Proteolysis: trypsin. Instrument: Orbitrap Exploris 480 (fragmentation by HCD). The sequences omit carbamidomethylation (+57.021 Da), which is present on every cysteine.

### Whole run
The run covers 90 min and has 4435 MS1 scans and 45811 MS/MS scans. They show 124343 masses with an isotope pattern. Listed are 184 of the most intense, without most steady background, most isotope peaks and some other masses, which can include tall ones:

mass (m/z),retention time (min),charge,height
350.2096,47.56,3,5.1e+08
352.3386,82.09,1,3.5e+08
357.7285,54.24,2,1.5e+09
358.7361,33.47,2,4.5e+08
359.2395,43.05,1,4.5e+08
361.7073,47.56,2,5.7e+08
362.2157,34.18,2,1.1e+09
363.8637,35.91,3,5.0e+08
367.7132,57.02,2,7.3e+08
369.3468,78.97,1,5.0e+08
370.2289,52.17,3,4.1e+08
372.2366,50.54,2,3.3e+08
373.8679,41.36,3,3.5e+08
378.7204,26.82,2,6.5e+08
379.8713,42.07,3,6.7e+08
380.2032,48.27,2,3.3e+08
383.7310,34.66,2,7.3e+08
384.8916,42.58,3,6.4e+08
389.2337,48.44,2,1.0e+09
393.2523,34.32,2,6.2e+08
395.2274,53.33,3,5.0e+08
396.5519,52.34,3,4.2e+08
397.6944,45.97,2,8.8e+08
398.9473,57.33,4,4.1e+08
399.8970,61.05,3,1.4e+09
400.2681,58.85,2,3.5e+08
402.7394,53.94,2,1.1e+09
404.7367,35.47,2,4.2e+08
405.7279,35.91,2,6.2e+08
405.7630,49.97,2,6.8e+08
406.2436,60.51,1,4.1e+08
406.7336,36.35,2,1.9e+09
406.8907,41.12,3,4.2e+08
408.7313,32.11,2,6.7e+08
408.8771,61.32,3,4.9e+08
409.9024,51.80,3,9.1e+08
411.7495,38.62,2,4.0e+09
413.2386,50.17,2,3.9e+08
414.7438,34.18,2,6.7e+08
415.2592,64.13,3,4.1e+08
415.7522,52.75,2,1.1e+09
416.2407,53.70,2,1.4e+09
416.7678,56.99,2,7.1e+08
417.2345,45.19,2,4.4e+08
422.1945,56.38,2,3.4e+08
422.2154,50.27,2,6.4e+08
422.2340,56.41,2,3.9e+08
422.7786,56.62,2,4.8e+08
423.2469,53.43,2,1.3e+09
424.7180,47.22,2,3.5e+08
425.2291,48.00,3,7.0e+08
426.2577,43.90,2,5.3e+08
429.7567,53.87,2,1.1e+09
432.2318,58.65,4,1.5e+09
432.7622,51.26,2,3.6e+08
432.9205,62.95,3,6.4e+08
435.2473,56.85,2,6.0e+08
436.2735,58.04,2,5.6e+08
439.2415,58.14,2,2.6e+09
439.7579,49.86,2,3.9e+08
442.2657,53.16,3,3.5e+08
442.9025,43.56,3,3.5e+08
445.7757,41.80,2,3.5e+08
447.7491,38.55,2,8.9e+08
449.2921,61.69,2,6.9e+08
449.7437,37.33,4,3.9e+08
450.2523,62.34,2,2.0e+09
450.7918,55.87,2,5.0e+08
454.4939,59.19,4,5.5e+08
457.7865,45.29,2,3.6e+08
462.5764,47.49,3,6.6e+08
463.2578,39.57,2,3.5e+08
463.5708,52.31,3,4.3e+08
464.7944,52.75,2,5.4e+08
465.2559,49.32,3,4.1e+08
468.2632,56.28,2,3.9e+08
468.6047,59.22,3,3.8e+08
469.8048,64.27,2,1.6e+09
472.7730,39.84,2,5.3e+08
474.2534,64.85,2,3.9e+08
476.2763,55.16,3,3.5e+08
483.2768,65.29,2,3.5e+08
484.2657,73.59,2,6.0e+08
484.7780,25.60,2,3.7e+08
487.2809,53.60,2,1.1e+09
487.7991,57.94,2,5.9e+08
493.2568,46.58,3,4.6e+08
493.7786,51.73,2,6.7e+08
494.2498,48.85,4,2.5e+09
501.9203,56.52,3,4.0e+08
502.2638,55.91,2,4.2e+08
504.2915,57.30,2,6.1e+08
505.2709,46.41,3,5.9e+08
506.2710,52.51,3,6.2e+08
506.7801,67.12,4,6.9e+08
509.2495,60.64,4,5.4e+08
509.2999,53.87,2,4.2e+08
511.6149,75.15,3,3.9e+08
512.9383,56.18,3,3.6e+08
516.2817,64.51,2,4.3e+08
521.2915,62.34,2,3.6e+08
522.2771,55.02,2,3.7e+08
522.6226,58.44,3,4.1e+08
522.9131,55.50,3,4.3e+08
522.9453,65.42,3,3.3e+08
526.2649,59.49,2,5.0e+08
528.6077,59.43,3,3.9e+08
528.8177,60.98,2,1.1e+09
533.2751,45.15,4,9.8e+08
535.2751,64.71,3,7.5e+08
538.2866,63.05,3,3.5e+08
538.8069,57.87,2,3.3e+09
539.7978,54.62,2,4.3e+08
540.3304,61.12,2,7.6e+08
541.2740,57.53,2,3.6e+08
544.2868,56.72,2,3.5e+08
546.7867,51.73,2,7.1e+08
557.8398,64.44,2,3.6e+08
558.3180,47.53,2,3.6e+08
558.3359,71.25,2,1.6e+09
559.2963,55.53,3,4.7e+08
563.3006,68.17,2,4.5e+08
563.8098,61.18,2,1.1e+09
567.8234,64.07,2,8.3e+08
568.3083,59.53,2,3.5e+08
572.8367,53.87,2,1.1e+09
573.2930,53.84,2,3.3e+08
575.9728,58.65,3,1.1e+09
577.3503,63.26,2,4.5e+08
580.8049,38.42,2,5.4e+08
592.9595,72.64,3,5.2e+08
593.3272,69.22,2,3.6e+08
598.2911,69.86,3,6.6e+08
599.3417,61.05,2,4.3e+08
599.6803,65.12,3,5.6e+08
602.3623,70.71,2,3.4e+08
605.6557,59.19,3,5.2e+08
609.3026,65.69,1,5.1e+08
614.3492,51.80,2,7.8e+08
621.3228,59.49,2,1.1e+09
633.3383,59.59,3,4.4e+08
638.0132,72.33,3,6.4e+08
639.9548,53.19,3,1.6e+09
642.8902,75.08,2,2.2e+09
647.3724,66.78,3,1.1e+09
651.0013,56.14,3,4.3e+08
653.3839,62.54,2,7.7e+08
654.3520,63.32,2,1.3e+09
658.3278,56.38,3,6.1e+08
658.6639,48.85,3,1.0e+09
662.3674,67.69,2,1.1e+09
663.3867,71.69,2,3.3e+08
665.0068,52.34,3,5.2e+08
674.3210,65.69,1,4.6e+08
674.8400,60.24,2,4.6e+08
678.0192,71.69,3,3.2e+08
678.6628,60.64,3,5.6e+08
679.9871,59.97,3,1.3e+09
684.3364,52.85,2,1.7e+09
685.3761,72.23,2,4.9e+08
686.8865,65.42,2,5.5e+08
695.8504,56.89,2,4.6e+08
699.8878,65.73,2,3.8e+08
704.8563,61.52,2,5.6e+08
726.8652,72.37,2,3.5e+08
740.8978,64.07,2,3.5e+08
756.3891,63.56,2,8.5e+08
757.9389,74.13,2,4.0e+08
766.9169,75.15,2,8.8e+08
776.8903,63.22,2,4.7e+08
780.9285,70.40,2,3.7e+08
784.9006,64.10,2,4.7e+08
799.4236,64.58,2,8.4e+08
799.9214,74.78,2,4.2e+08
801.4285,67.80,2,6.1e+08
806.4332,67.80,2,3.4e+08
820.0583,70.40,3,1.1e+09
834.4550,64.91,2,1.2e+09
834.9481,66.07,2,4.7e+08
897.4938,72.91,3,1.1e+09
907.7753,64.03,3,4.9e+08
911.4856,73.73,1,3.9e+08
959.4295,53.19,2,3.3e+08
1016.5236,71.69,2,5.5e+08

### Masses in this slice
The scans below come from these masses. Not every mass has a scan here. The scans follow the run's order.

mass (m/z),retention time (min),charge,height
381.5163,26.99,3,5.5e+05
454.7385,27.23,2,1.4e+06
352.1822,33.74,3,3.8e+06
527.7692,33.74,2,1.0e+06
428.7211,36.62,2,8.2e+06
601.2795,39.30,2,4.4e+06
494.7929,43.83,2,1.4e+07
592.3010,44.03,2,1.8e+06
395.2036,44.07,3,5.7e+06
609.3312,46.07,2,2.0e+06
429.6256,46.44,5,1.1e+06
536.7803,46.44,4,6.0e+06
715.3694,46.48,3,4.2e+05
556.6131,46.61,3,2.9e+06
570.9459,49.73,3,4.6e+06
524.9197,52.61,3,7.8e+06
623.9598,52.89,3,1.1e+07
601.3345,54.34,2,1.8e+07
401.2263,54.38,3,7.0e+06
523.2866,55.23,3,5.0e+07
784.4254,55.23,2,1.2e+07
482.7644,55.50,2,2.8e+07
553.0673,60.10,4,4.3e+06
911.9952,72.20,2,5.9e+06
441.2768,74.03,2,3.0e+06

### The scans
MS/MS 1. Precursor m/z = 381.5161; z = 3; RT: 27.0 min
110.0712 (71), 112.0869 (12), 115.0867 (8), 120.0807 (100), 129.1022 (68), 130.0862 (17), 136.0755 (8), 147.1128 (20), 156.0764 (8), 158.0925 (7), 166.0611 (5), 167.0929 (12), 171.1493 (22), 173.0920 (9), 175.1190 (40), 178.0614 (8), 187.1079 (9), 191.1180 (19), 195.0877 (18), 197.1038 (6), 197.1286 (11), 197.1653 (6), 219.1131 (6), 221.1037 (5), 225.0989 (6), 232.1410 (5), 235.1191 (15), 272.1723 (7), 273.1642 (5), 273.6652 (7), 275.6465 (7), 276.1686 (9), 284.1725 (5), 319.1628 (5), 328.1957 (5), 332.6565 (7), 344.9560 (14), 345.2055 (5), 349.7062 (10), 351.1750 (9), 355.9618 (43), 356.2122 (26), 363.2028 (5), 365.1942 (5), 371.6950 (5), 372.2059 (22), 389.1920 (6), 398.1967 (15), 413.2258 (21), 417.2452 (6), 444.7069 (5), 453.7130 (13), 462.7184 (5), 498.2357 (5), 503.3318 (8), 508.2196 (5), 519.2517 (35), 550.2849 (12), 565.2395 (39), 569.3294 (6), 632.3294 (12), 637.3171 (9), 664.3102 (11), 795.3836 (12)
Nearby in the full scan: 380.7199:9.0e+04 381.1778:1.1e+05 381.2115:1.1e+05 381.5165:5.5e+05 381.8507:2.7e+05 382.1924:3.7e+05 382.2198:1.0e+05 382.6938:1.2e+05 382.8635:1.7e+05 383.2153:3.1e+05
Peak assignments: 175.1190 y1 | 276.1686 y2 | 413.2258 y3 | 550.2849 y4 | 275.6465 y4(2+) | 637.3171 y5 | 319.1628 y5(2+) | 795.3836 y7 | 398.1967 y7(2+) | 462.7184 y8(2+) | 498.2357 y9(2+) | 219.1131 b2 | 158.0925 y1-NH3 | 389.1920 y7-H2O(2+) | 453.7130 y8-H2O(2+) | 191.1180 a2 | 110.0712 imm(H) | 112.0869 imm(R-NH3) | 120.0807 imm(F)
Top hit: FAEGTSHHTR [high]

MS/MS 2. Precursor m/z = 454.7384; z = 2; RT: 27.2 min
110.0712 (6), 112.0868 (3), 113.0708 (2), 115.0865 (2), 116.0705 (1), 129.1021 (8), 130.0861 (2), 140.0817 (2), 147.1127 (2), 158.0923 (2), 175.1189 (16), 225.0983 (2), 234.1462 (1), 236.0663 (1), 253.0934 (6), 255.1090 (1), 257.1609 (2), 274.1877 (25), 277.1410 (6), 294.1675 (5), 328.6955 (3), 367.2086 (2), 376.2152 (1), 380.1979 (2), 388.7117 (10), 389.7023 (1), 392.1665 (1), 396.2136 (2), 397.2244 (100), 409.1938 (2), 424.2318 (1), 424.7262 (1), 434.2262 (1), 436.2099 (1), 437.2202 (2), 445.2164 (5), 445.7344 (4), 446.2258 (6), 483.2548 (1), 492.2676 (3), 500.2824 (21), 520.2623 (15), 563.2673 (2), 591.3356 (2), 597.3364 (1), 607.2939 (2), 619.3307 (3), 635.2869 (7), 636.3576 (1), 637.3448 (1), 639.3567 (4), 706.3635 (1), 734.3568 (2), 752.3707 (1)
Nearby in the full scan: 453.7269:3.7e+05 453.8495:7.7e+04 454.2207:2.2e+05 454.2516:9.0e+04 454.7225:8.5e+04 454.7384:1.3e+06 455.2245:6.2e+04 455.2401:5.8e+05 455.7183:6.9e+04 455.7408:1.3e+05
Peak assignments: 175.1189 y1 | 274.1877 y2 | 500.2824 y4 | 328.6955 y5(2+) | 397.2244 y6(2+) | 253.0934 b2 | 409.1938 b3 | 635.2869 b5 | 734.3568 b6 | 158.0923 y1-NH3 | 257.1609 y2-NH3 | 483.2548 y4-NH3 | 639.3567 y5-NH3 | 388.7117 y6-NH3(2+) | 392.1665 b3-NH3 | 225.0983 a2 | 607.2939 a5 | 706.3635 a6 | 445.7344 precursor-H2O(2+) | 446.2258 precursor-NH3(2+) | 294.1675 int HR | 520.2623 int HRPE | 110.0712 imm(H) | 112.0868 imm(R-NH3)
Top hit: DHRPEVR [high]

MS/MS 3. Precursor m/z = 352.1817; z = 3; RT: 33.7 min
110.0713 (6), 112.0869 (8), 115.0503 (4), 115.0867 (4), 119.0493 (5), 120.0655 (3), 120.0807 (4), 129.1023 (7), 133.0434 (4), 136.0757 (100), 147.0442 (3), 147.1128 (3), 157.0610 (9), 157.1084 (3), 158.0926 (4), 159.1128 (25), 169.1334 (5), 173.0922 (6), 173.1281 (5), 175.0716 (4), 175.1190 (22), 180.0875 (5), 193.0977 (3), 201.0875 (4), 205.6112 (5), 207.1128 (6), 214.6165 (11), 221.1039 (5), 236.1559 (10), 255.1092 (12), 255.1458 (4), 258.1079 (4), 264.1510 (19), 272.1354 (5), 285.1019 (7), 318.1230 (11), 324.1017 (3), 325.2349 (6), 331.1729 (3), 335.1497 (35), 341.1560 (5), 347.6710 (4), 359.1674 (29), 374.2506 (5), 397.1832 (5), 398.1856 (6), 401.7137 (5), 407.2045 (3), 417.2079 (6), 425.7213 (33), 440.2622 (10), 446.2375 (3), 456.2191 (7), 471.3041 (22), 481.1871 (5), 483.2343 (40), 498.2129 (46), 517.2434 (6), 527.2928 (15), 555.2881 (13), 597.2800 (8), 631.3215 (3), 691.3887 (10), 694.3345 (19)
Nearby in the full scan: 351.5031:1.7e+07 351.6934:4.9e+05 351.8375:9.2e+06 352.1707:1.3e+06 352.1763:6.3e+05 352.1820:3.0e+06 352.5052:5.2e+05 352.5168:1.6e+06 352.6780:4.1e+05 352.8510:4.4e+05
Peak assignments: 175.1190 y1 | 374.2506 y3 | 471.3041 y4 | 236.1559 y4(2+) | 691.3887 y6 | 446.2375 y8(2+) | 157.1084 y1-H2O | 158.0926 y1-NH3 | 401.7137 y7-H2O(2+) | 207.1128 a2 | 258.1079 int AEG | 112.0869 imm(R-NH3) | 136.0757 imm(Y)
Top hit: YAEGYPAKR [high]

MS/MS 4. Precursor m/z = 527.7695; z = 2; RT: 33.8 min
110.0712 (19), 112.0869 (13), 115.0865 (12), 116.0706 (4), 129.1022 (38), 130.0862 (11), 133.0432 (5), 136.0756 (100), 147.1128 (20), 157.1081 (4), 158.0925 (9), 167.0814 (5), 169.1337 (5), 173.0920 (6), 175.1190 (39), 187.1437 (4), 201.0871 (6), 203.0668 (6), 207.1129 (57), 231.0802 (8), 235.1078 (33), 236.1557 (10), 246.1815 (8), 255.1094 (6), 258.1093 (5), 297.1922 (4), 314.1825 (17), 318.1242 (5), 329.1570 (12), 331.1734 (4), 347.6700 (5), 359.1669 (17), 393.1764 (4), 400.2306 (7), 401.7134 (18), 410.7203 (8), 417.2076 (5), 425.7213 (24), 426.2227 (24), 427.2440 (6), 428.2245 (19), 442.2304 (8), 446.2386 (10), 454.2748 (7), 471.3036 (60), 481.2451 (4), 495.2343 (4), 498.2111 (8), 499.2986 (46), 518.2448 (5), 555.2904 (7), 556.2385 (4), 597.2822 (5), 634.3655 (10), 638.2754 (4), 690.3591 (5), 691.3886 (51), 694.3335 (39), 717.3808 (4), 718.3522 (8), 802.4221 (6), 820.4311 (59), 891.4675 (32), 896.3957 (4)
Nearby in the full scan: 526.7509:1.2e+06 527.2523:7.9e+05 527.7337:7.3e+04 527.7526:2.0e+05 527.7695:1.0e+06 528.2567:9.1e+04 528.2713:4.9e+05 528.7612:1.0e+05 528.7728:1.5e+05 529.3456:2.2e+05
The same neutral mass as scan 3, at another charge and at about the same time. The peaks in common include scan 3's y1, y4, y4(2+), y6 and y8(2+).
Peak assignments: 175.1190 y1 | 471.3036 y4 | 236.1557 y4(2+) | 634.3655 y5 | 691.3886 y6 | 820.4311 y7 | 410.7203 y7(2+) | 891.4675 y8 | 446.2386 y8(2+) | 235.1078 b2 | 157.1081 y1-H2O | 158.0925 y1-NH3 | 454.2748 y4-NH3 | 802.4221 y7-H2O | 401.7134 y7-H2O(2+) | 207.1129 a2 | 173.0920 int AE-CO | 201.0871 int AE | 258.1093 int AEG | 297.1922 int PAK | 112.0869 imm(R-NH3) | 136.0756 imm(Y)
Top hit: YAEGYPAKR [high]

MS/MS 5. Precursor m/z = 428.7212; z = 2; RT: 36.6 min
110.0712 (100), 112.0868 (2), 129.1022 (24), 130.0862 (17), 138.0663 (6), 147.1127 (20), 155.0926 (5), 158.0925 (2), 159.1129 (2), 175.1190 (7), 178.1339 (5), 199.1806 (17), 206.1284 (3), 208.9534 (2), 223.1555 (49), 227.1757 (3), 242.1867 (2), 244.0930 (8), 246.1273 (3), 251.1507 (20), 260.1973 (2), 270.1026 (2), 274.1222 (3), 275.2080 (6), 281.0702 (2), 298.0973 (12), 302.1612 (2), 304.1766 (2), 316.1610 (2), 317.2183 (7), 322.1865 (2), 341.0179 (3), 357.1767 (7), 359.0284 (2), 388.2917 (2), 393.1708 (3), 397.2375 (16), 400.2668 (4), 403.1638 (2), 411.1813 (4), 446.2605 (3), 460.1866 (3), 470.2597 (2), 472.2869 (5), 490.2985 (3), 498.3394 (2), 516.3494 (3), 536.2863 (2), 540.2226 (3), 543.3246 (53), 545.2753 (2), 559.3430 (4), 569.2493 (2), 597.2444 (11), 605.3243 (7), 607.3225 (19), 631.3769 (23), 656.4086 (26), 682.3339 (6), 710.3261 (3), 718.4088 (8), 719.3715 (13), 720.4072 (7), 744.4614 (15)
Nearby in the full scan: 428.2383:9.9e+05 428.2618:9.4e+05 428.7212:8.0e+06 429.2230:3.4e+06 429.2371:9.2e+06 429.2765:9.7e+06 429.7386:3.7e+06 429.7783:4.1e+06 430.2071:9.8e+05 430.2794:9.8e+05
Peak assignments: 147.1127 y1 | 260.1973 y2 | 317.2183 y3 | 446.2605 y4 | 559.3430 y5 | 719.3715 y6 | 298.0973 b2 | 411.1813 b3 | 540.2226 b4 | 597.2444 b5 | 710.3261 b6 | 129.1022 y1-H2O | 130.0862 y1-NH3 | 242.1867 y2-H2O | 393.1708 b3-H2O | 270.1026 a2 | 569.2493 a5 | 682.3339 a6 | 403.1638 int CLE | 460.1866 int CLEG | 110.0712 imm(H)
Top hit: HCLEGLK [high]
Likely interfering peptide: HIALTM[+15.9949]R (2+), giving 175.1190 y1 | 251.1507 b2 | 322.1865 b3 | 536.2863 y4 | 607.3225 y5 | 720.4072 y6

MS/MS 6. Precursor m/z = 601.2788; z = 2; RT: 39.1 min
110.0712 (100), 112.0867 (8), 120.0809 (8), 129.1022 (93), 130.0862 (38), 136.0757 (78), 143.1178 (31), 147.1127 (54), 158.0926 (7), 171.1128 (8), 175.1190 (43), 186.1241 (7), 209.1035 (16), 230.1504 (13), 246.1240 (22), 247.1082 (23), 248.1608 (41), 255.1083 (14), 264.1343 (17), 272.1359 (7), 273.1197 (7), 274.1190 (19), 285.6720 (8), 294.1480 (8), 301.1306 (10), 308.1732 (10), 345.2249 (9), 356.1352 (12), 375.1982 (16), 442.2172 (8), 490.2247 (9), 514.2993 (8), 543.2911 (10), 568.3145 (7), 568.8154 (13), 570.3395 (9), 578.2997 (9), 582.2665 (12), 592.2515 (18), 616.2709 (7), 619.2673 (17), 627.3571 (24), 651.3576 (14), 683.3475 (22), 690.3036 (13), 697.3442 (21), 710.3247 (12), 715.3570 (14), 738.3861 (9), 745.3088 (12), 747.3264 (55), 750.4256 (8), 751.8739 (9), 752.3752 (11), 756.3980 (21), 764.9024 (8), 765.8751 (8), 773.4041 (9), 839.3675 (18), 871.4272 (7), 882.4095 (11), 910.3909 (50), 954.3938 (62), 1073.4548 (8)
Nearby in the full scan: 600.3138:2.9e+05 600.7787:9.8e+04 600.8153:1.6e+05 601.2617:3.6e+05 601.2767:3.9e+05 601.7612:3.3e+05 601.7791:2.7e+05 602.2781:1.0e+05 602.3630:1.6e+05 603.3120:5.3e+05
Peak assignments: 147.1127 y1 | 248.1608 y2 | 272.1359 b2 | 582.2665 b4 | 710.3247 b5 | 839.3675 b6 | 954.3938 b7 | 129.1022 y1-H2O | 130.0862 y1-NH3 | 230.1504 y2-H2O | 255.1083 b2-NH3 | 112.0867 imm(R-NH3) | 120.0809 imm(F) | 136.0757 imm(Y)
Top hit: DRYFQEDTK [high]

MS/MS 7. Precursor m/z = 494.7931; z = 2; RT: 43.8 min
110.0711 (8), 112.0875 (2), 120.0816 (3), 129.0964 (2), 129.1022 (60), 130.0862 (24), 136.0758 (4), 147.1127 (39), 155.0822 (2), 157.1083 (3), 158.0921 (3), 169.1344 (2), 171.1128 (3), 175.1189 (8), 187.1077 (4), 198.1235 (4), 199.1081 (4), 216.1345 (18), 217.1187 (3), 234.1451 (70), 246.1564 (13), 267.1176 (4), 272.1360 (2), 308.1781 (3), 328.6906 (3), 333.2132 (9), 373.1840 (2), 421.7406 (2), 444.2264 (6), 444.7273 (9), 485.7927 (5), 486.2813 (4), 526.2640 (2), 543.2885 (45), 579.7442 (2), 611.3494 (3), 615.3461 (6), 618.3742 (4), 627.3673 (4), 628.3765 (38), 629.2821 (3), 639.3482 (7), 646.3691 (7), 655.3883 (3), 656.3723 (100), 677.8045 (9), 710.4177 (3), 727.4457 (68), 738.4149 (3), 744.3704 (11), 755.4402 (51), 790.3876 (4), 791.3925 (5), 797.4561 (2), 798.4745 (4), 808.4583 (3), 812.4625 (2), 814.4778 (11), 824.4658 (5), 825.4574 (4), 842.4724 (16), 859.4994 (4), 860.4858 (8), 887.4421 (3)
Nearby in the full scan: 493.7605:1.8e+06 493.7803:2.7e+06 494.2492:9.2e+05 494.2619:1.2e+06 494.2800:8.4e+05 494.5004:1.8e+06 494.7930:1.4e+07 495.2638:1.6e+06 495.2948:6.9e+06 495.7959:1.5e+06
Peak assignments: 147.1127 y1 | 234.1451 y2 | 333.2132 y3 | 272.1360 b2 | 373.1840 b3 | 543.2885 b5 | 656.3723 b6 | 328.6906 b6(2+) | 755.4402 b7 | 842.4724 b8 | 421.7406 b8(2+) | 129.1022 y1-H2O | 130.0862 y1-NH3 | 216.1345 y2-H2O | 217.1187 y2-NH3 | 526.2640 b5-NH3 | 639.3482 b6-NH3 | 738.4149 b7-NH3 | 824.4658 b8-H2O | 628.3765 a6 | 727.4457 a7 | 814.4778 a8 | 485.7927 precursor-H2O(2+) | 486.2813 precursor-NH3(2+) | 171.1128 int LG | 187.1077 int VS | 112.0875 imm(R-NH3)
Top hit: RDTLGLVSK [high]

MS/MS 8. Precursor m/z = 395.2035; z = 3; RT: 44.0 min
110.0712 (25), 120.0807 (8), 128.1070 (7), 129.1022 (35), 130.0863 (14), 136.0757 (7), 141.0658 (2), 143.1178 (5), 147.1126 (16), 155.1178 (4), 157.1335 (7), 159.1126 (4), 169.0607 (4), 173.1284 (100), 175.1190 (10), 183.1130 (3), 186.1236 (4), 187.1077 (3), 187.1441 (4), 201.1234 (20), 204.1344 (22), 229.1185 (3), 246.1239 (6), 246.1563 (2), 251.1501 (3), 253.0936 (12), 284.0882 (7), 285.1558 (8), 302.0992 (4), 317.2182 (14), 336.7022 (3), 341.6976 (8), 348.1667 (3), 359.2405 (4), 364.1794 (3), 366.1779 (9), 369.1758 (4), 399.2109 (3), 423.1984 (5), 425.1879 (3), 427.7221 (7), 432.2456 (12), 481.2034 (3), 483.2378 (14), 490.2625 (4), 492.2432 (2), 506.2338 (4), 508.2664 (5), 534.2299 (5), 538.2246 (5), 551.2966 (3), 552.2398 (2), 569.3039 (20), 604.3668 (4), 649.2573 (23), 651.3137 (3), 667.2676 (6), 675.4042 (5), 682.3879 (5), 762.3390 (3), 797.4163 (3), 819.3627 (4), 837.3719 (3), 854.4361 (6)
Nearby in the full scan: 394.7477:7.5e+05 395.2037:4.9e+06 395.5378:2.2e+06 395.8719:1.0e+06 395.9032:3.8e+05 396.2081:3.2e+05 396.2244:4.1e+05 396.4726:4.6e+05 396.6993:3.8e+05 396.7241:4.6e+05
Peak assignments: 147.1126 y1 | 204.1344 y2 | 317.2182 y3 | 159.1126 y3(2+) | 432.2456 y4 | 569.3039 y5 | 285.1558 y5(2+) | 682.3879 y6 | 341.6976 y6(2+) | 797.4163 y7 | 399.2109 y7(2+) | 854.4361 y8 | 427.7221 y8(2+) | 492.2432 y9(2+) | 201.1234 b2 | 129.1022 y1-H2O | 130.0863 y1-NH3 | 186.1236 y2-H2O | 187.1077 y2-NH3 | 551.2966 y5-H2O | 483.2378 y9-H2O(2+) | 183.1130 b2-H2O | 369.1758 b4-H2O | 425.1879 b8-H2O(2+) | 173.1284 a2 | 229.1185 int VE | 251.1501 int LH | 253.0936 int HD | 284.0882 int EGD-H2O | 302.0992 int EGD | 366.1779 int DLH | 423.1984 int GDLH | 481.2034 int DLHD | 110.0712 imm(H)
Top hit: TVEGDLHDIGK [medium]; else TVEGDIHDIGK [very low]
The sequence fits with Ile and with Leu.

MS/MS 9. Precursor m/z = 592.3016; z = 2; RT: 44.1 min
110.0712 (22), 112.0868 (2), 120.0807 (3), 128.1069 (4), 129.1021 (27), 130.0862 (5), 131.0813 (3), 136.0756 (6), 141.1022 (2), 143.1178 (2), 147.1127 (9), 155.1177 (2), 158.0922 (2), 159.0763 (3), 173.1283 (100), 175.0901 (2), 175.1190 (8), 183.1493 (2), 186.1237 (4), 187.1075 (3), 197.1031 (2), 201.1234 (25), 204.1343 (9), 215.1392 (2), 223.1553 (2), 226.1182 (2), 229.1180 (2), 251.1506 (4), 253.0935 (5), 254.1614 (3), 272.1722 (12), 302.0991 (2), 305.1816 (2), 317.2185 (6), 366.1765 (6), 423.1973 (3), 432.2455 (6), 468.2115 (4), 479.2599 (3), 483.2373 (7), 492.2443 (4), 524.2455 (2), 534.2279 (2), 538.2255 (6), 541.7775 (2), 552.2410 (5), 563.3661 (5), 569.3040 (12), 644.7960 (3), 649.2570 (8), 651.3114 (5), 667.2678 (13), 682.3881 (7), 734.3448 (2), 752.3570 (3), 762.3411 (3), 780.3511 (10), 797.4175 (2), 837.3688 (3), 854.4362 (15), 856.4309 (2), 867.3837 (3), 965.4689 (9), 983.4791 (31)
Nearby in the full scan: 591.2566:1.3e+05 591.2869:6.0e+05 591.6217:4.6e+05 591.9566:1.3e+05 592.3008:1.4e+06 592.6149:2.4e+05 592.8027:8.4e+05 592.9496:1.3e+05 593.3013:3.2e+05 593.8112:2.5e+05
Peak assignments: 147.1127 y1 | 204.1343 y2 | 317.2185 y3 | 432.2455 y4 | 569.3040 y5 | 682.3881 y6 | 797.4175 y7 | 854.4362 y8 | 983.4791 y9 | 492.2443 y9(2+) | 541.7775 y10(2+) | 201.1234 b2 | 752.3570 b7 | 867.3837 b8 | 129.1021 y1-H2O | 130.0862 y1-NH3 | 186.1237 y2-H2O | 187.1075 y2-NH3 | 965.4689 y9-H2O | 483.2373 y9-H2O(2+) | 734.3448 b7-H2O | 173.1283 a2 | 223.1553 int LH-CO | 229.1180 int VE | 251.1506 int LH | 253.0935 int HD | 302.0991 int EGD | 366.1765 int DLH | 423.1973 int GDLH | 479.2599 int LHDI | 110.0712 imm(H)
Top hit: TVEGDLHDIGK [medium]; else TVEGDIHDIGK [very low]
The sequence fits with Ile and with Leu.

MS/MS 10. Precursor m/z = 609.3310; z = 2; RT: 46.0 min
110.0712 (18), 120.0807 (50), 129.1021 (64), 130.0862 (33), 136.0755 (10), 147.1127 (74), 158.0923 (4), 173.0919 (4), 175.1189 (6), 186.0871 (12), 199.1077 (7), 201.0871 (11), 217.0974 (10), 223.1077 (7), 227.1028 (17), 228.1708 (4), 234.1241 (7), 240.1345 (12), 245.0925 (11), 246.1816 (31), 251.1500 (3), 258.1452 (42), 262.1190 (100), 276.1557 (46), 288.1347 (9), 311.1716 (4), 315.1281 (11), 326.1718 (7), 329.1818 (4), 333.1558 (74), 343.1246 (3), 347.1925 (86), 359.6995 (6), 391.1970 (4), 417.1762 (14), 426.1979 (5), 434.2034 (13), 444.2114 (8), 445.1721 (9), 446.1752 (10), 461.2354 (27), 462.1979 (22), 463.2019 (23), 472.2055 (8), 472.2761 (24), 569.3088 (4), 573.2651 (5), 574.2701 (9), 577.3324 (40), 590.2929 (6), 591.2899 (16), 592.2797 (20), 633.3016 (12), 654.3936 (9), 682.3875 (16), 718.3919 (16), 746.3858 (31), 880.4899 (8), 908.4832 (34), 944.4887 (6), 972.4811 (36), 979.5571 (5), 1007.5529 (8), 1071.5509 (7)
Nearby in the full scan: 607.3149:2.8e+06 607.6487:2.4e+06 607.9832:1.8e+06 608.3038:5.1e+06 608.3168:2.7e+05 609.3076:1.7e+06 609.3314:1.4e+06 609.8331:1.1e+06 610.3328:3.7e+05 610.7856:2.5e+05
Peak assignments: 147.1127 y1 | 246.1816 y2 | 472.2761 y4 | 633.3016 b5 | 746.3858 b6 | 972.4811 b8 | 1071.5509 b9 | 129.1021 y1-H2O | 130.0862 y1-NH3 | 228.1708 y2-H2O | 682.3875 b6-CH4SO | 908.4832 b8-CH4SO | 1007.5529 b9-CH4SO | 718.3919 a6 | 944.4887 a8 | 577.3324 precursor-CH4SO(2+) | 326.1718 int PEV
Top hit: RIEM[+15.9949]SIPEVK [fairly high]

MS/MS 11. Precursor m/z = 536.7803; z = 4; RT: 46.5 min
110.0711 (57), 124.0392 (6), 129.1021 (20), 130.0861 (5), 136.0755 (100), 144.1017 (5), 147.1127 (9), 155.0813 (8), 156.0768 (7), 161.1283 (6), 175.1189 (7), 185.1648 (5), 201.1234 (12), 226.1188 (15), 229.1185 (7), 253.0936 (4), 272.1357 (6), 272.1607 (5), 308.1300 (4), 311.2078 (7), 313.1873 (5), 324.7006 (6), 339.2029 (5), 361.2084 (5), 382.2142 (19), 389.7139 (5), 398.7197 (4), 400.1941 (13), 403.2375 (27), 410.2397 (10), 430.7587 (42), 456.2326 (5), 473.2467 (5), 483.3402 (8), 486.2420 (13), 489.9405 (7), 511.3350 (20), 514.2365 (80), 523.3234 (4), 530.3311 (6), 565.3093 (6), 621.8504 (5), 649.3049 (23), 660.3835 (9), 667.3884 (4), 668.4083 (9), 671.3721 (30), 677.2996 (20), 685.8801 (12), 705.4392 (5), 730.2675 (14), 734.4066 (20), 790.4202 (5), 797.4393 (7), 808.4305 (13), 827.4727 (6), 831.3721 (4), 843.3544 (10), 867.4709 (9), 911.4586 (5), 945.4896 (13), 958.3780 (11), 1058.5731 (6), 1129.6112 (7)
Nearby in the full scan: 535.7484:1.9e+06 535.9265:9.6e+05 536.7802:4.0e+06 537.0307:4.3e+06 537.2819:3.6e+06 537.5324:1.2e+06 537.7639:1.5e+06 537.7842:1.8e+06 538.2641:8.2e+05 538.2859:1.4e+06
Peak assignments: 147.1127 y1 | 361.2084 y3 | 671.3721 y6 | 808.4305 y7 | 945.4896 y8 | 473.2467 y8(2+) | 1058.5731 y9 | 1129.6112 y10 | 565.3093 y10(2+) | 621.8504 y11(2+) | 685.8801 y13(2+) | 734.4066 y14(2+) | 489.9405 y14(3+) | 272.1357 b2 | 400.1941 b3 | 514.2365 b4 | 677.2996 b5 | 831.3721 b7 | 129.1021 y1-H2O | 130.0861 y1-NH3 | 272.1607 y2-H2O | 790.4202 y7-H2O | 486.2420 a4 | 649.3049 a5 | 155.0813 int PG | 226.1188 int PGA | 313.1873 int GAIA | 339.2029 int PGAI | 410.2397 int PGAIA | 523.3234 int PGAIAI | 110.0711 imm(H) | 136.0755 imm(Y)
Top hit: RDQNYPGAIAIHHPNVAE[+14.0157]K [fairly high]

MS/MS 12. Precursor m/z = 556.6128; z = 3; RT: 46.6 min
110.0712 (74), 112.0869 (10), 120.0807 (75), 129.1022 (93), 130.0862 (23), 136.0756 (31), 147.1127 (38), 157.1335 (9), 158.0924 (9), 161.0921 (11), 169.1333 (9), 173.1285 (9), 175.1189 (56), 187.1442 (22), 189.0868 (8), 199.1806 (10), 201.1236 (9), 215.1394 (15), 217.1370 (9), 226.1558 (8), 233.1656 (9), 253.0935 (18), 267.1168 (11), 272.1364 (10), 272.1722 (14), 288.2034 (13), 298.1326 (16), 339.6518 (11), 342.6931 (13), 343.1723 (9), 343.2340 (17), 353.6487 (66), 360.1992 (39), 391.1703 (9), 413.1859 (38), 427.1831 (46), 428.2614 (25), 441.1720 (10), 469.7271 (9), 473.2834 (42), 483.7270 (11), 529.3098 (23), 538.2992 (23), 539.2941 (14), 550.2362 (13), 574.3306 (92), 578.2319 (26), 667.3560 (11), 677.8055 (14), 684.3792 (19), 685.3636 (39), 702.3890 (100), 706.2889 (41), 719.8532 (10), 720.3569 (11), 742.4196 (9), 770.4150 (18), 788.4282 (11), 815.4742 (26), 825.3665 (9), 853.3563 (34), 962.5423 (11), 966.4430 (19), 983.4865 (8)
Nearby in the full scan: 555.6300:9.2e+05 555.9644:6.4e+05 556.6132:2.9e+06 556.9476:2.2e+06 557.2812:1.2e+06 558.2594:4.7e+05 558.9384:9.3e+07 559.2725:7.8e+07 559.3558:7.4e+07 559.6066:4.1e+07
Peak assignments: 175.1189 y1 | 360.1992 y3 | 473.2834 y4 | 574.3306 y5 | 702.3890 y6 | 815.4742 y7 | 962.5423 y8 | 189.0868 b2 | 441.1720 b4 | 578.2319 b5 | 706.2889 b6 | 353.6487 b6(2+) | 853.3563 b7 | 427.1831 b7(2+) | 966.4430 b8 | 483.7270 b8(2+) | 158.0924 y1-NH3 | 272.1364 y2-NH3 | 343.1723 y3-NH3 | 684.3792 y6-H2O | 685.3636 y6-NH3 | 342.6931 y6-H2O(2+) | 161.0921 a2 | 550.2362 a5 | 825.3665 a7 | 187.1442 int TI-CO | 215.1394 int TI | 253.0935 int HD | 110.0712 imm(H) | 112.0869 imm(R-NH3) | 120.0807 imm(F)
Top hit: TSHDHQFIQTIANR [high]

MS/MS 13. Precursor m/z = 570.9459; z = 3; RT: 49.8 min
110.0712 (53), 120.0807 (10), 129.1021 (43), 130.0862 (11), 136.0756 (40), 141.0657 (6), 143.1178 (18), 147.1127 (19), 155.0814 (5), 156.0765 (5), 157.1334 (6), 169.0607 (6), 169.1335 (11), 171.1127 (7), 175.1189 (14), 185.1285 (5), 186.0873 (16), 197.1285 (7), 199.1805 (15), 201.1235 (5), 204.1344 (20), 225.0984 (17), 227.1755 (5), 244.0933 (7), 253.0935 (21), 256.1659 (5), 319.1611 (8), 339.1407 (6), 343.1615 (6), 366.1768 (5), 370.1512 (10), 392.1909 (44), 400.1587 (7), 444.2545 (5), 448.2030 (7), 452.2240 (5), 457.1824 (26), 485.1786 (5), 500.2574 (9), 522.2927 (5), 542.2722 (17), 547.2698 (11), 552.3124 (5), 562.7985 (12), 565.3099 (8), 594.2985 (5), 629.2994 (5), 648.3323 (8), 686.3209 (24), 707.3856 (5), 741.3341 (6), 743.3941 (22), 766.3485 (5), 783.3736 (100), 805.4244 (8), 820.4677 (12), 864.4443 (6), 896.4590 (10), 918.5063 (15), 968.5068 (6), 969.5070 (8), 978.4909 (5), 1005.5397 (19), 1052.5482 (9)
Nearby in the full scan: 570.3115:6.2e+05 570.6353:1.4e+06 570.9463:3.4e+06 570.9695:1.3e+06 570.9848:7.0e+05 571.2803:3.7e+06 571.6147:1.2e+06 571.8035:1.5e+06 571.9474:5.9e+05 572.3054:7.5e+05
Peak assignments: 175.1189 y1 | 500.2574 y4 | 629.2994 y5 | 686.3209 y6 | 783.3736 y7 | 392.1909 y7(2+) | 896.4590 y8 | 1052.5482 y10 | 547.2698 y15(3+) | 186.0873 b2 | 766.3485 y7-NH3 | 978.4909 y9-NH3 | 169.0607 b2-NH3 | 256.1659 int VGV | 343.1615 int NEV | 110.0712 imm(H)
Top hit: ANMNEVGVIPGETSHR [high]

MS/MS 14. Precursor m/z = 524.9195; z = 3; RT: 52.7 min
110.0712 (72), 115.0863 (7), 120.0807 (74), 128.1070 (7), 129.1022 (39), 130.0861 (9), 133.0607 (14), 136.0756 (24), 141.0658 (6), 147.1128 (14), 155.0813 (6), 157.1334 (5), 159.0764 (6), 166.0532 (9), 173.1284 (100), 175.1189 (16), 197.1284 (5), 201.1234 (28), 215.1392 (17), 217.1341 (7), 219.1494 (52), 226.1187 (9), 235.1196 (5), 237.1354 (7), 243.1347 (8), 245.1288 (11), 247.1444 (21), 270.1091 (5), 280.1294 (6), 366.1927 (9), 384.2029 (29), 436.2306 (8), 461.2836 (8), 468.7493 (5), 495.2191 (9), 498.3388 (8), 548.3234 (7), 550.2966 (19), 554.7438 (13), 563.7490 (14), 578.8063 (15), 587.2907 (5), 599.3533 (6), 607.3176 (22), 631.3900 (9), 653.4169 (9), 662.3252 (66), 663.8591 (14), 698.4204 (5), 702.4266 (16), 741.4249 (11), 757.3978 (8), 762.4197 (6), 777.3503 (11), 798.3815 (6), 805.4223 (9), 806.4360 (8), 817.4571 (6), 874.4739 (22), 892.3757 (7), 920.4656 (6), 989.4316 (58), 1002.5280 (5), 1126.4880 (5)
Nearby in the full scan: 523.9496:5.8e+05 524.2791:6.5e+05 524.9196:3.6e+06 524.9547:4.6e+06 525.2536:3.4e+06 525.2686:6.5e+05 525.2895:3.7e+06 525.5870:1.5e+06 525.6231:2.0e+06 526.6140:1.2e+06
Peak assignments: 175.1189 y1 | 436.2306 y3 | 662.3252 y5 | 777.3503 y6 | 892.3757 y7 | 989.4316 y8 | 495.2191 y8(2+) | 1126.4880 y9 | 563.7490 y9(2+) | 201.1234 b2 | 554.7438 y9-H2O(2+) | 173.1284 a2 | 219.1494 int VF-CO | 235.1196 int HP | 237.1354 int VH | 247.1444 int VF | 384.2029 int FVH | 110.0712 imm(H) | 120.0807 imm(F)
Top hit: TVFVHPDDPENFR [high]

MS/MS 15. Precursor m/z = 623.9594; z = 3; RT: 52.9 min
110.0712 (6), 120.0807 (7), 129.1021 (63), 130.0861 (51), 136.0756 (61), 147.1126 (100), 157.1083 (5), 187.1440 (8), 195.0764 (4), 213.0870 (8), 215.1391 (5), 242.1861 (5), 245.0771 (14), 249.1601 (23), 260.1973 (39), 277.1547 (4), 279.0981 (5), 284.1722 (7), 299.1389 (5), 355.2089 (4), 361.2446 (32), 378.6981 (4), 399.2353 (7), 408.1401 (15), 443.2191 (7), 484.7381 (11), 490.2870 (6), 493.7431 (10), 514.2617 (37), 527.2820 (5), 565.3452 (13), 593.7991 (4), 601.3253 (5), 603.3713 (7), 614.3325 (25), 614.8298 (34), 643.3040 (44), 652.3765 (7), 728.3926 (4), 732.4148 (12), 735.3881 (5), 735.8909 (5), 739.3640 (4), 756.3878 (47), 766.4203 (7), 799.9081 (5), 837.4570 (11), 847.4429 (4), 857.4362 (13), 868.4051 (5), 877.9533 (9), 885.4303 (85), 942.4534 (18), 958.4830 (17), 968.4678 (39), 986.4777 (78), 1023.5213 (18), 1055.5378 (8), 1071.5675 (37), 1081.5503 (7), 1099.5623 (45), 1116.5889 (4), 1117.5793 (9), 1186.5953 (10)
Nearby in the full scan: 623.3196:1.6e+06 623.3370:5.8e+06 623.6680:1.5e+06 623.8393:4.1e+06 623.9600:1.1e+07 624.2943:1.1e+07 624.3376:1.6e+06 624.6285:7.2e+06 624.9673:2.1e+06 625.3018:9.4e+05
Peak assignments: 147.1126 y1 | 284.1722 y2 | 355.2089 y3 | 565.3452 y5 | 652.3765 y6 | 766.4203 y7 | 837.4570 y8 | 1023.5213 y10 | 1186.5953 y11 | 593.7991 y11(2+) | 277.1547 b2 | 129.1021 y1-H2O | 130.0861 y1-NH3 | 249.1601 a2 | 408.1401 int YDE | 110.0712 imm(H) | 136.0756 imm(Y)
Top hit: LYDEYYGEANSPLAHK [high]
Likely interfering peptide: RLEDELETLK (2+), giving 260.1973 y2 | 361.2446 y3 | 399.2353 b3 | 490.2870 y4 | 514.2617 b4 | 603.3713 y5 | 643.3040 b5 | 732.4148 y6 | 756.3878 b6 | 847.4429 y7 | 885.4303 b7 | 986.4777 b8 | 1099.5623 b9

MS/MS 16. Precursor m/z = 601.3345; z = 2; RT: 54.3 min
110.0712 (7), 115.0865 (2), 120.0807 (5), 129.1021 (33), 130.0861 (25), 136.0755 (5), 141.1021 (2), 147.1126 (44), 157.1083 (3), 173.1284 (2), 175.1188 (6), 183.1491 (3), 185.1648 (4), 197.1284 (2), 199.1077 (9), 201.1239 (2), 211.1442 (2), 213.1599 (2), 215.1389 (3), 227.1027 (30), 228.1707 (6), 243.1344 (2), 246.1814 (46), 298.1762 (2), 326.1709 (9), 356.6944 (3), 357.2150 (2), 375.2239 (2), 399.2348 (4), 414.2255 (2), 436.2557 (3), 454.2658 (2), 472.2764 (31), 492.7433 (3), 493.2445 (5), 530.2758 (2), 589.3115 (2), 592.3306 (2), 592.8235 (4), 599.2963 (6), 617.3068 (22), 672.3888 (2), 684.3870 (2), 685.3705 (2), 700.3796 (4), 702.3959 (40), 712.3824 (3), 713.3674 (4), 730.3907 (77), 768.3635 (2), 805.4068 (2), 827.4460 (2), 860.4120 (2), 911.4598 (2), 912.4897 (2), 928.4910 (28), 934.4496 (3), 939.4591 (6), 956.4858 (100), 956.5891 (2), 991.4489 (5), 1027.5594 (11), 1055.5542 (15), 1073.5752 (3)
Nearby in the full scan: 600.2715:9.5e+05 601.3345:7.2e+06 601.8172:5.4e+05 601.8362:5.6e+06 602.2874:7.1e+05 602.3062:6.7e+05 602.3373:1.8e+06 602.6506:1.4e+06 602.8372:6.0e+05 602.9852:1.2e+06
Relative to scan 10, the neutral mass is about 15.99 Da lighter. Shared peaks include scan 10's y1, y2 and y4. Moved by the same mass: that scan's b5 to 617.3068, b6 to 730.3907, b8 to 956.4858, b9 to 1055.5542.
Peak assignments: 147.1126 y1 | 246.1814 y2 | 375.2239 y3 | 472.2764 y4 | 672.3888 y6 | 399.2348 b3 | 530.2758 b4 | 617.3068 b5 | 730.3907 b6 | 827.4460 b7 | 414.2255 b7(2+) | 956.4858 b8 | 1055.5542 b9 | 129.1021 y1-H2O | 130.0861 y1-NH3 | 228.1707 y2-H2O | 357.2150 y3-H2O | 454.2658 y4-H2O | 599.2963 b5-H2O | 712.3824 b6-H2O | 713.3674 b6-NH3 | 356.6944 b6-H2O(2+) | 939.4591 b8-NH3 | 589.3115 a5 | 702.3959 a6 | 928.4910 a8 | 1027.5594 a9 | 592.3306 precursor-H2O(2+) | 592.8235 precursor-NH3(2+) | 173.1284 int SI-CO | 183.1491 int IP-CO | 199.1077 int PE-CO | 201.1239 int SI | 211.1442 int IP | 215.1389 int IE-CO | 227.1027 int PE | 243.1344 int IE | 298.1762 int SIP | 326.1709 int PEV
Top hit: RIEMSIPEVK [high]

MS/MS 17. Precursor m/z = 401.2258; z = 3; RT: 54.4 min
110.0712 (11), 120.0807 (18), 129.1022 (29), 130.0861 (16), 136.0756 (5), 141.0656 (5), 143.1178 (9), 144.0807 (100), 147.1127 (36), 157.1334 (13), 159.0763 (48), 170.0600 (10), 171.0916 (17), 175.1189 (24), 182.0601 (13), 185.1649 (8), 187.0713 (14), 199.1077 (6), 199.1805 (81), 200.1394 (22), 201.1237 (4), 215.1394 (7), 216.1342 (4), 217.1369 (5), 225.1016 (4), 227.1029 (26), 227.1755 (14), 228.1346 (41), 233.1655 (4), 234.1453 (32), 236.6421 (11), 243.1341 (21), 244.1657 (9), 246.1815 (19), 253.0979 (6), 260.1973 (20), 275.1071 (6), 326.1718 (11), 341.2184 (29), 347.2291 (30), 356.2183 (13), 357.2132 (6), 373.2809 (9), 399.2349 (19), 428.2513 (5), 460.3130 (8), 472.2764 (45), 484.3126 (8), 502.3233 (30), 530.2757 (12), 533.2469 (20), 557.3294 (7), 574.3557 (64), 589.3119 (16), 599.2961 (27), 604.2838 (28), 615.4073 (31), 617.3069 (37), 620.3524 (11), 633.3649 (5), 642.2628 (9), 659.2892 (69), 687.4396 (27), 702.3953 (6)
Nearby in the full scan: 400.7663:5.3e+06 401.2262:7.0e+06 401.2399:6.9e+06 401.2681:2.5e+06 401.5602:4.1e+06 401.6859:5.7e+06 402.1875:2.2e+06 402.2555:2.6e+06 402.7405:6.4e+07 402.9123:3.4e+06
Same neutral mass as scan 16, at another charge and at about the same time. The peaks in common include that scan's b3, b4, b5, y1, y2 and y4.
Peak assignments: 147.1127 y1 | 246.1815 y2 | 472.2764 y4 | 236.6421 y4(2+) | 399.2349 b3 | 530.2757 b4 | 617.3069 b5 | 129.1022 y1-H2O | 130.0861 y1-NH3 | 357.2132 y3-H2O | 599.2961 b5-H2O | 589.3119 a5
Top hit: RIEMSIPEVK [high]

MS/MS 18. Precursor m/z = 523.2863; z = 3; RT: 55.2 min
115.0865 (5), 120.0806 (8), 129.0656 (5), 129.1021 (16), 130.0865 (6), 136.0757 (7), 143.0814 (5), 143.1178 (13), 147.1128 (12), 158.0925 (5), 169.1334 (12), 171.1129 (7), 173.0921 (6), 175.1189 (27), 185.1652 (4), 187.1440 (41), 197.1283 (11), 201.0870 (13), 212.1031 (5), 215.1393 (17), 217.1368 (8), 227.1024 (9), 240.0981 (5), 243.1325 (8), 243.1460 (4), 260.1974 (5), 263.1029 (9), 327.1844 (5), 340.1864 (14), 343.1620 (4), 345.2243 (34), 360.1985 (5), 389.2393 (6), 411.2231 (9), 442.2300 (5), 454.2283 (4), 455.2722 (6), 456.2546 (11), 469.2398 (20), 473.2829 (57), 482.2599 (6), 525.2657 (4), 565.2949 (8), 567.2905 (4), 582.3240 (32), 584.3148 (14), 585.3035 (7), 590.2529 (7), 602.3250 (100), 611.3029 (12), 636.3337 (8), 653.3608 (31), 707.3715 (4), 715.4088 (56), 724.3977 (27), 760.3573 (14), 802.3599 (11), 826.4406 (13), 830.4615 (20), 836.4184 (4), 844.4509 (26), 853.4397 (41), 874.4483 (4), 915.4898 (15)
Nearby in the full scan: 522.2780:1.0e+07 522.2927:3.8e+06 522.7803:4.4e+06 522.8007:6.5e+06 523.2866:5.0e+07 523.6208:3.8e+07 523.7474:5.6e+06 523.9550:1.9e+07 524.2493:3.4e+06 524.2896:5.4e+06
Peak assignments: 175.1189 y1 | 345.2243 y3 | 473.2829 y4 | 602.3250 y5 | 715.4088 y6 | 844.4509 y7 | 915.4898 y8 | 243.1460 b2 | 469.2398 b4 | 582.3240 b5 | 653.3608 b6 | 327.1844 b6(2+) | 724.3977 b7 | 853.4397 b8 | 158.0925 y1-NH3 | 455.2722 y4-H2O | 456.2546 y4-NH3 | 584.3148 y5-H2O | 585.3035 y5-NH3 | 826.4406 y7-H2O | 565.2949 b5-NH3 | 636.3337 b6-NH3 | 707.3715 b7-NH3 | 836.4184 b8-NH3 | 115.0865 int AA-CO | 143.0814 int AA | 143.1178 int GI-CO | 171.1129 int GI | 173.0921 int AE-CO | 201.0870 int AE | 212.1031 int NP | 215.1393 int EI-CO | 227.1024 int PE | 243.1325 int EI | 340.1864 int PEI | 411.2231 int PEIA | 454.2283 int NPEI | 482.2599 int PEIAA | 611.3029 int PEIAAE
Top hit: KNPEIAAEIEQGIR [high]

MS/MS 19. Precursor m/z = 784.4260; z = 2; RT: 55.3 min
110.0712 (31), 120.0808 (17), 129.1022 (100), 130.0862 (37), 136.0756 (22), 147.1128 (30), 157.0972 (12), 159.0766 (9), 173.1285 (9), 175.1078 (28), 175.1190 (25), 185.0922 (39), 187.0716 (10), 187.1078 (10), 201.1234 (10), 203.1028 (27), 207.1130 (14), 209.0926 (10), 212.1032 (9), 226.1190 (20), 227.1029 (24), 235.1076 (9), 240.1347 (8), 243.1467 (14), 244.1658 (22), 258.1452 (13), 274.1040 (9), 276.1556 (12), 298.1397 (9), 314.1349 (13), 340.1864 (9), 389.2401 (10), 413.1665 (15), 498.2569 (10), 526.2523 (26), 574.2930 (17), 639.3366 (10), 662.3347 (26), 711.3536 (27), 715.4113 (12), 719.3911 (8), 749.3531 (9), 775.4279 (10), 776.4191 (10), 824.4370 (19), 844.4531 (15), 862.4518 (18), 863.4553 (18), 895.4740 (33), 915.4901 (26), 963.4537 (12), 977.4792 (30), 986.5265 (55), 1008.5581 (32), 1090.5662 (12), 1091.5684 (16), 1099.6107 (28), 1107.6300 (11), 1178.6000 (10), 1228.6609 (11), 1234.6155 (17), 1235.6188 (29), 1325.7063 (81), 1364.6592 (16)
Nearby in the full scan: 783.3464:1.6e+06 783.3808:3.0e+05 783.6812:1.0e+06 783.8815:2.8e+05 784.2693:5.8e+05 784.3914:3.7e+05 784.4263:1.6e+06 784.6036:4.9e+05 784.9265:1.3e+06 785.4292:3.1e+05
Same neutral mass as scan 18, in a different charge state and at about the same time. Shared peaks include scan 18's b2, y1, y6, y7 and y8.
Peak assignments: 175.1190 y1 | 715.4113 y6 | 844.4531 y7 | 915.4901 y8 | 986.5265 y9 | 1099.6107 y10 | 1228.6609 y11 | 1325.7063 y12 | 243.1467 b2 | 226.1190 b2-NH3 | 775.4279 precursor-H2O(2+) | 340.1864 int PEI
Top hit: KNPEIAAEIEQGIR [high]
Likely interfering peptide: TTEGSLDSLSGEIEK (2+), giving 147.1128 y1 | 203.1028 b2 | 276.1556 y2 | 389.2401 y3 | 662.3347 y6 | 862.4518 y8 | 977.4792 y9 | 1090.5662 y10 | 1234.6155 y12

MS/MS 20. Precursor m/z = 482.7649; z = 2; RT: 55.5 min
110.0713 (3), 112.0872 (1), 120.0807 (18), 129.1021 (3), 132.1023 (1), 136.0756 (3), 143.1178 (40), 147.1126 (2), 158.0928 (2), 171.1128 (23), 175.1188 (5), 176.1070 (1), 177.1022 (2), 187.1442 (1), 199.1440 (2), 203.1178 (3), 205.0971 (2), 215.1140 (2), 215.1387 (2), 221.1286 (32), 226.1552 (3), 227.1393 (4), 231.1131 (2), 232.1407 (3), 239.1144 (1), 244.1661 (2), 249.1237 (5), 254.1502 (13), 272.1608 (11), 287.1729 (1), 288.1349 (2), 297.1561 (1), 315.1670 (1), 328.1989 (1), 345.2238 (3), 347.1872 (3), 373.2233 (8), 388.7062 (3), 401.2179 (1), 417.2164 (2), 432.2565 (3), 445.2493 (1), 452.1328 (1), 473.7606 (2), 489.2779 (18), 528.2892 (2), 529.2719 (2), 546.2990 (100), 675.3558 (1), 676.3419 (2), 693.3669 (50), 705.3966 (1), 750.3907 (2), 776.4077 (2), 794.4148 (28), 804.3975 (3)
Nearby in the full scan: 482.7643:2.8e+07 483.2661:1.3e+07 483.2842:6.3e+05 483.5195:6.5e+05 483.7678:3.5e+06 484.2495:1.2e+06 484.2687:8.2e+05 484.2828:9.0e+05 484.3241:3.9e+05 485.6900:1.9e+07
Peak assignments: 175.1188 y1 | 232.1407 y2 | 345.2238 y3 | 432.2565 y4 | 489.2779 y5 | 546.2990 y6 | 693.3669 y7 | 347.1872 y7(2+) | 794.4148 y8 | 171.1128 b2 | 272.1608 b3 | 158.0928 y1-NH3 | 215.1140 y2-NH3 | 328.1989 y3-NH3 | 528.2892 y6-H2O | 529.2719 y6-NH3 | 675.3558 y7-H2O | 676.3419 y7-NH3 | 776.4077 y8-H2O | 388.7062 y8-H2O(2+) | 445.2493 y9-H2O(2+) | 254.1502 b3-H2O | 401.2179 b4-H2O | 143.1178 a2 | 244.1661 a3 | 473.7606 precursor-H2O(2+) | 177.1022 int FG-CO | 187.1442 int LT-CO | 205.0971 int FG | 215.1387 int LT | 221.1286 int TF-CO | 231.1131 int TF-H2O | 249.1237 int TF | 315.1670 int GGSL | 112.0872 imm(R-NH3) | 120.0807 imm(F)
Top hit: GLTFGGSLGR [high]

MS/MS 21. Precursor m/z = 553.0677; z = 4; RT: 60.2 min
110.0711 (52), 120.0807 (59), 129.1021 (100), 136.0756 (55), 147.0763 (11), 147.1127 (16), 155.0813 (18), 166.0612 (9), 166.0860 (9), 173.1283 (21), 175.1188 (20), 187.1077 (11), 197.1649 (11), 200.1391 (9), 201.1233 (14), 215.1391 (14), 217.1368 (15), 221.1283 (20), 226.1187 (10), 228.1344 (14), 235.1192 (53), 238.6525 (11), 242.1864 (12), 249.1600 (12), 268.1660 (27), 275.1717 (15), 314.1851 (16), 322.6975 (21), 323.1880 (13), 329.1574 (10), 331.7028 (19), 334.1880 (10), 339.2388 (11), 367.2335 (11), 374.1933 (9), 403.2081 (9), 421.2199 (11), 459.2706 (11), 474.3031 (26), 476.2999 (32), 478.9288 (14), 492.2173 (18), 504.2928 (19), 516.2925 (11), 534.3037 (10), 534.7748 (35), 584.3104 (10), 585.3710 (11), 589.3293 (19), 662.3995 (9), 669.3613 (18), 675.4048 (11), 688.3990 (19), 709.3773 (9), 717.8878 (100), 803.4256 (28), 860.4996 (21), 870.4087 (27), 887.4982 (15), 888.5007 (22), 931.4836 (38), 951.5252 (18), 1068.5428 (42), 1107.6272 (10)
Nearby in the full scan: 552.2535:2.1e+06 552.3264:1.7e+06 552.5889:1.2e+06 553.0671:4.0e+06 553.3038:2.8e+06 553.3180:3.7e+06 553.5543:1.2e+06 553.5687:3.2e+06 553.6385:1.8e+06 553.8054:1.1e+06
Peak assignments: 175.1188 y1 | 474.3031 y4 | 589.3293 y5 | 688.3990 y6 | 803.4256 y7 | 931.4836 y8 | 1068.5428 y9 | 534.7748 y9(2+) | 584.3104 y10(2+) | 669.3613 y12(2+) | 717.8878 y13(2+) | 478.9288 y13(3+) | 242.1864 b2 | 339.2388 b3 | 476.2999 b4 | 238.6525 b4(2+) | 662.3995 b6 | 331.7028 b6(2+) | 709.3773 y13-NH3(2+) | 459.2706 b4-NH3 | 322.6975 b6-H2O(2+) | 323.1880 b6-NH3(2+) | 155.0813 int PG | 173.1283 int SI-CO | 187.1077 int VS | 201.1233 int SI | 235.1192 int PH | 268.1660 int IPG | 334.1880 int PHV | 367.2335 int PGLV | 421.2199 int PHVS | 504.2928 int PGLVH | 534.3037 int PHVSI | 110.0711 imm(H)
Top hit: KIPHVSIPGLVHQDVDLVSR [high]

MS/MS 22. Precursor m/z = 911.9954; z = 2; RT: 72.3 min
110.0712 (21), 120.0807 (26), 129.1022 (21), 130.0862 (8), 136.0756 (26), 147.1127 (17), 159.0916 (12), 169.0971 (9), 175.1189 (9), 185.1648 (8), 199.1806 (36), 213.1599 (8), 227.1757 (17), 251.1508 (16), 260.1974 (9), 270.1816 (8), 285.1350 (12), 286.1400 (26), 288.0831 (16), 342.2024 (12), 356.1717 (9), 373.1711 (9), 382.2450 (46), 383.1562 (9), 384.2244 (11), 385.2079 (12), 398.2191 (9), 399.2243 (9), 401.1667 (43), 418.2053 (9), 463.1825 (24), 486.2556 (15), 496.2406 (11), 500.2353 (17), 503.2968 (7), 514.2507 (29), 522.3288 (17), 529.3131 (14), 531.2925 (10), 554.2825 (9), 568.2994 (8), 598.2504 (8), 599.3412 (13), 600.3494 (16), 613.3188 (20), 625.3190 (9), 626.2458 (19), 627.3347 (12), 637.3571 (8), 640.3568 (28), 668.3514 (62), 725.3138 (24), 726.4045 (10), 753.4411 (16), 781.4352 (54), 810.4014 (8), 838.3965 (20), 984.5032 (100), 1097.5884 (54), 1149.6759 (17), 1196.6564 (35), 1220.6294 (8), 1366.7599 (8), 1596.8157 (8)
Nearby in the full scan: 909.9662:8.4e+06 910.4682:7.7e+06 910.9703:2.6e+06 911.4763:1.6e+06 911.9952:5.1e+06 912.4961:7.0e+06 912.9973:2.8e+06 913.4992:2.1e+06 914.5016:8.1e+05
Peak assignments: 147.1127 y1 | 260.1974 y2 | 522.3288 y4 | 637.3571 y5 | 984.5032 y8 | 1097.5884 y9 | 1196.6564 y10 | 1366.7599 y12 | 1596.8157 y14 | 227.1757 b2 | 342.2024 b3 | 514.2507 b5 | 627.3347 b6 | 726.4045 b7 | 129.1022 y1-H2O | 130.0862 y1-NH3 | 496.2406 b5-H2O | 199.1806 a2 | 486.2556 a5 | 599.3412 a6 | 270.1816 int GLV | 286.1400 int DGL | 288.0831 int DDG | 385.2079 int DGLV | 401.1667 int LDDG | 463.1825 int PSYD | 626.2458 int PSYDY | 725.3138 int PSYDYV | 136.0756 imm(Y)
Top hit: ILDDGLVLPSYDYVLK [high]

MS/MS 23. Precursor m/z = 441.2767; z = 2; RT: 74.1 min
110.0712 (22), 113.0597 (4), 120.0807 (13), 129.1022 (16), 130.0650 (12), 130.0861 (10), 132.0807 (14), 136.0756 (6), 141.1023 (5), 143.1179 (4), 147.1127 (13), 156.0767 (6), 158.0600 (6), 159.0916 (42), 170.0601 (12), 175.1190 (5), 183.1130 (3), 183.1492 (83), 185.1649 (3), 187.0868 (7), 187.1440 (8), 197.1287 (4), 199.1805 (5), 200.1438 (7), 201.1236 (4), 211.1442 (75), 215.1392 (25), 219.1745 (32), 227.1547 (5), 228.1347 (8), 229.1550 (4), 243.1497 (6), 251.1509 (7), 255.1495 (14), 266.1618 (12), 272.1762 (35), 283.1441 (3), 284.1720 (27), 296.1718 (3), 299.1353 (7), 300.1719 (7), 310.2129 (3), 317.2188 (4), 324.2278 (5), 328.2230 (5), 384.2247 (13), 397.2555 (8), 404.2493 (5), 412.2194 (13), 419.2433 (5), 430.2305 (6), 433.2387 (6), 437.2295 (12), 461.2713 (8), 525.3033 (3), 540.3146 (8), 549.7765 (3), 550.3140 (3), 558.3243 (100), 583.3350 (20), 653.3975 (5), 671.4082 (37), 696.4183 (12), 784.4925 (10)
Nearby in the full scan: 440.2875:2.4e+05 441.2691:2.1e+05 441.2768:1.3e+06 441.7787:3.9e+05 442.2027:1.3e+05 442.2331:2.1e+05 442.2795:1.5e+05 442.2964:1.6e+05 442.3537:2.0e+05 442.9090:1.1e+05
Peak assignments: 147.1127 y1 | 317.2188 y3 | 404.2493 y4 | 461.2713 y5 | 558.3243 y6 | 671.4082 y7 | 784.4925 y8 | 211.1442 b2 | 324.2278 b3 | 129.1022 y1-H2O | 130.0861 y1-NH3 | 540.3146 y6-H2O | 653.3975 y7-H2O | 183.1492 a2 | 299.1353 int PGSG | 412.2194 int PGSGL
Top hit: PIIPGSGLK [high]

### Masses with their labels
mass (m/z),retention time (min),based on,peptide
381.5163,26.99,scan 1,FAEGTSHHTR
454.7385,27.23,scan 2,DHRPEVR
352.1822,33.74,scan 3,YAEGYPAKR
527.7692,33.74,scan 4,YAEGYPAKR
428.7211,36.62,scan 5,HCLEGLK
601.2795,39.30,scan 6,DRYFQEDTK
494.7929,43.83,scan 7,RDTLGLVSK
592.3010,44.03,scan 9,TVEGDLHDIGK (I or L uncertain)
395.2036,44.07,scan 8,TVEGDLHDIGK (I or L uncertain)
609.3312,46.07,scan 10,RIEM[+15.9949]SIPEVK
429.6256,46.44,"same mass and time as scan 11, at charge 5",RDQNYPGAIAIHHPNVAE[+14.0157]K
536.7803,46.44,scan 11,RDQNYPGAIAIHHPNVAE[+14.0157]K
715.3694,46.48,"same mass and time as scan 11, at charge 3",RDQNYPGAIAIHHPNVAE[+14.0157]K
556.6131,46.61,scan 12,TSHDHQFIQTIANR
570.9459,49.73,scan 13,ANMNEVGVIPGETSHR
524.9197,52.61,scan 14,TVFVHPDDPENFR
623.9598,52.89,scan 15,LYDEYYGEANSPLAHK
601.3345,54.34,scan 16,RIEMSIPEVK
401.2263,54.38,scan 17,RIEMSIPEVK
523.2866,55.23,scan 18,KNPEIAAEIEQGIR
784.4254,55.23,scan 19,KNPEIAAEIEQGIR
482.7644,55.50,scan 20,GLTFGGSLGR
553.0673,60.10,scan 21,KIPHVSIPGLVHQDVDLVSR
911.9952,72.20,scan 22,ILDDGLVLPSYDYVLK
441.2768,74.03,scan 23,PIIPGSGLK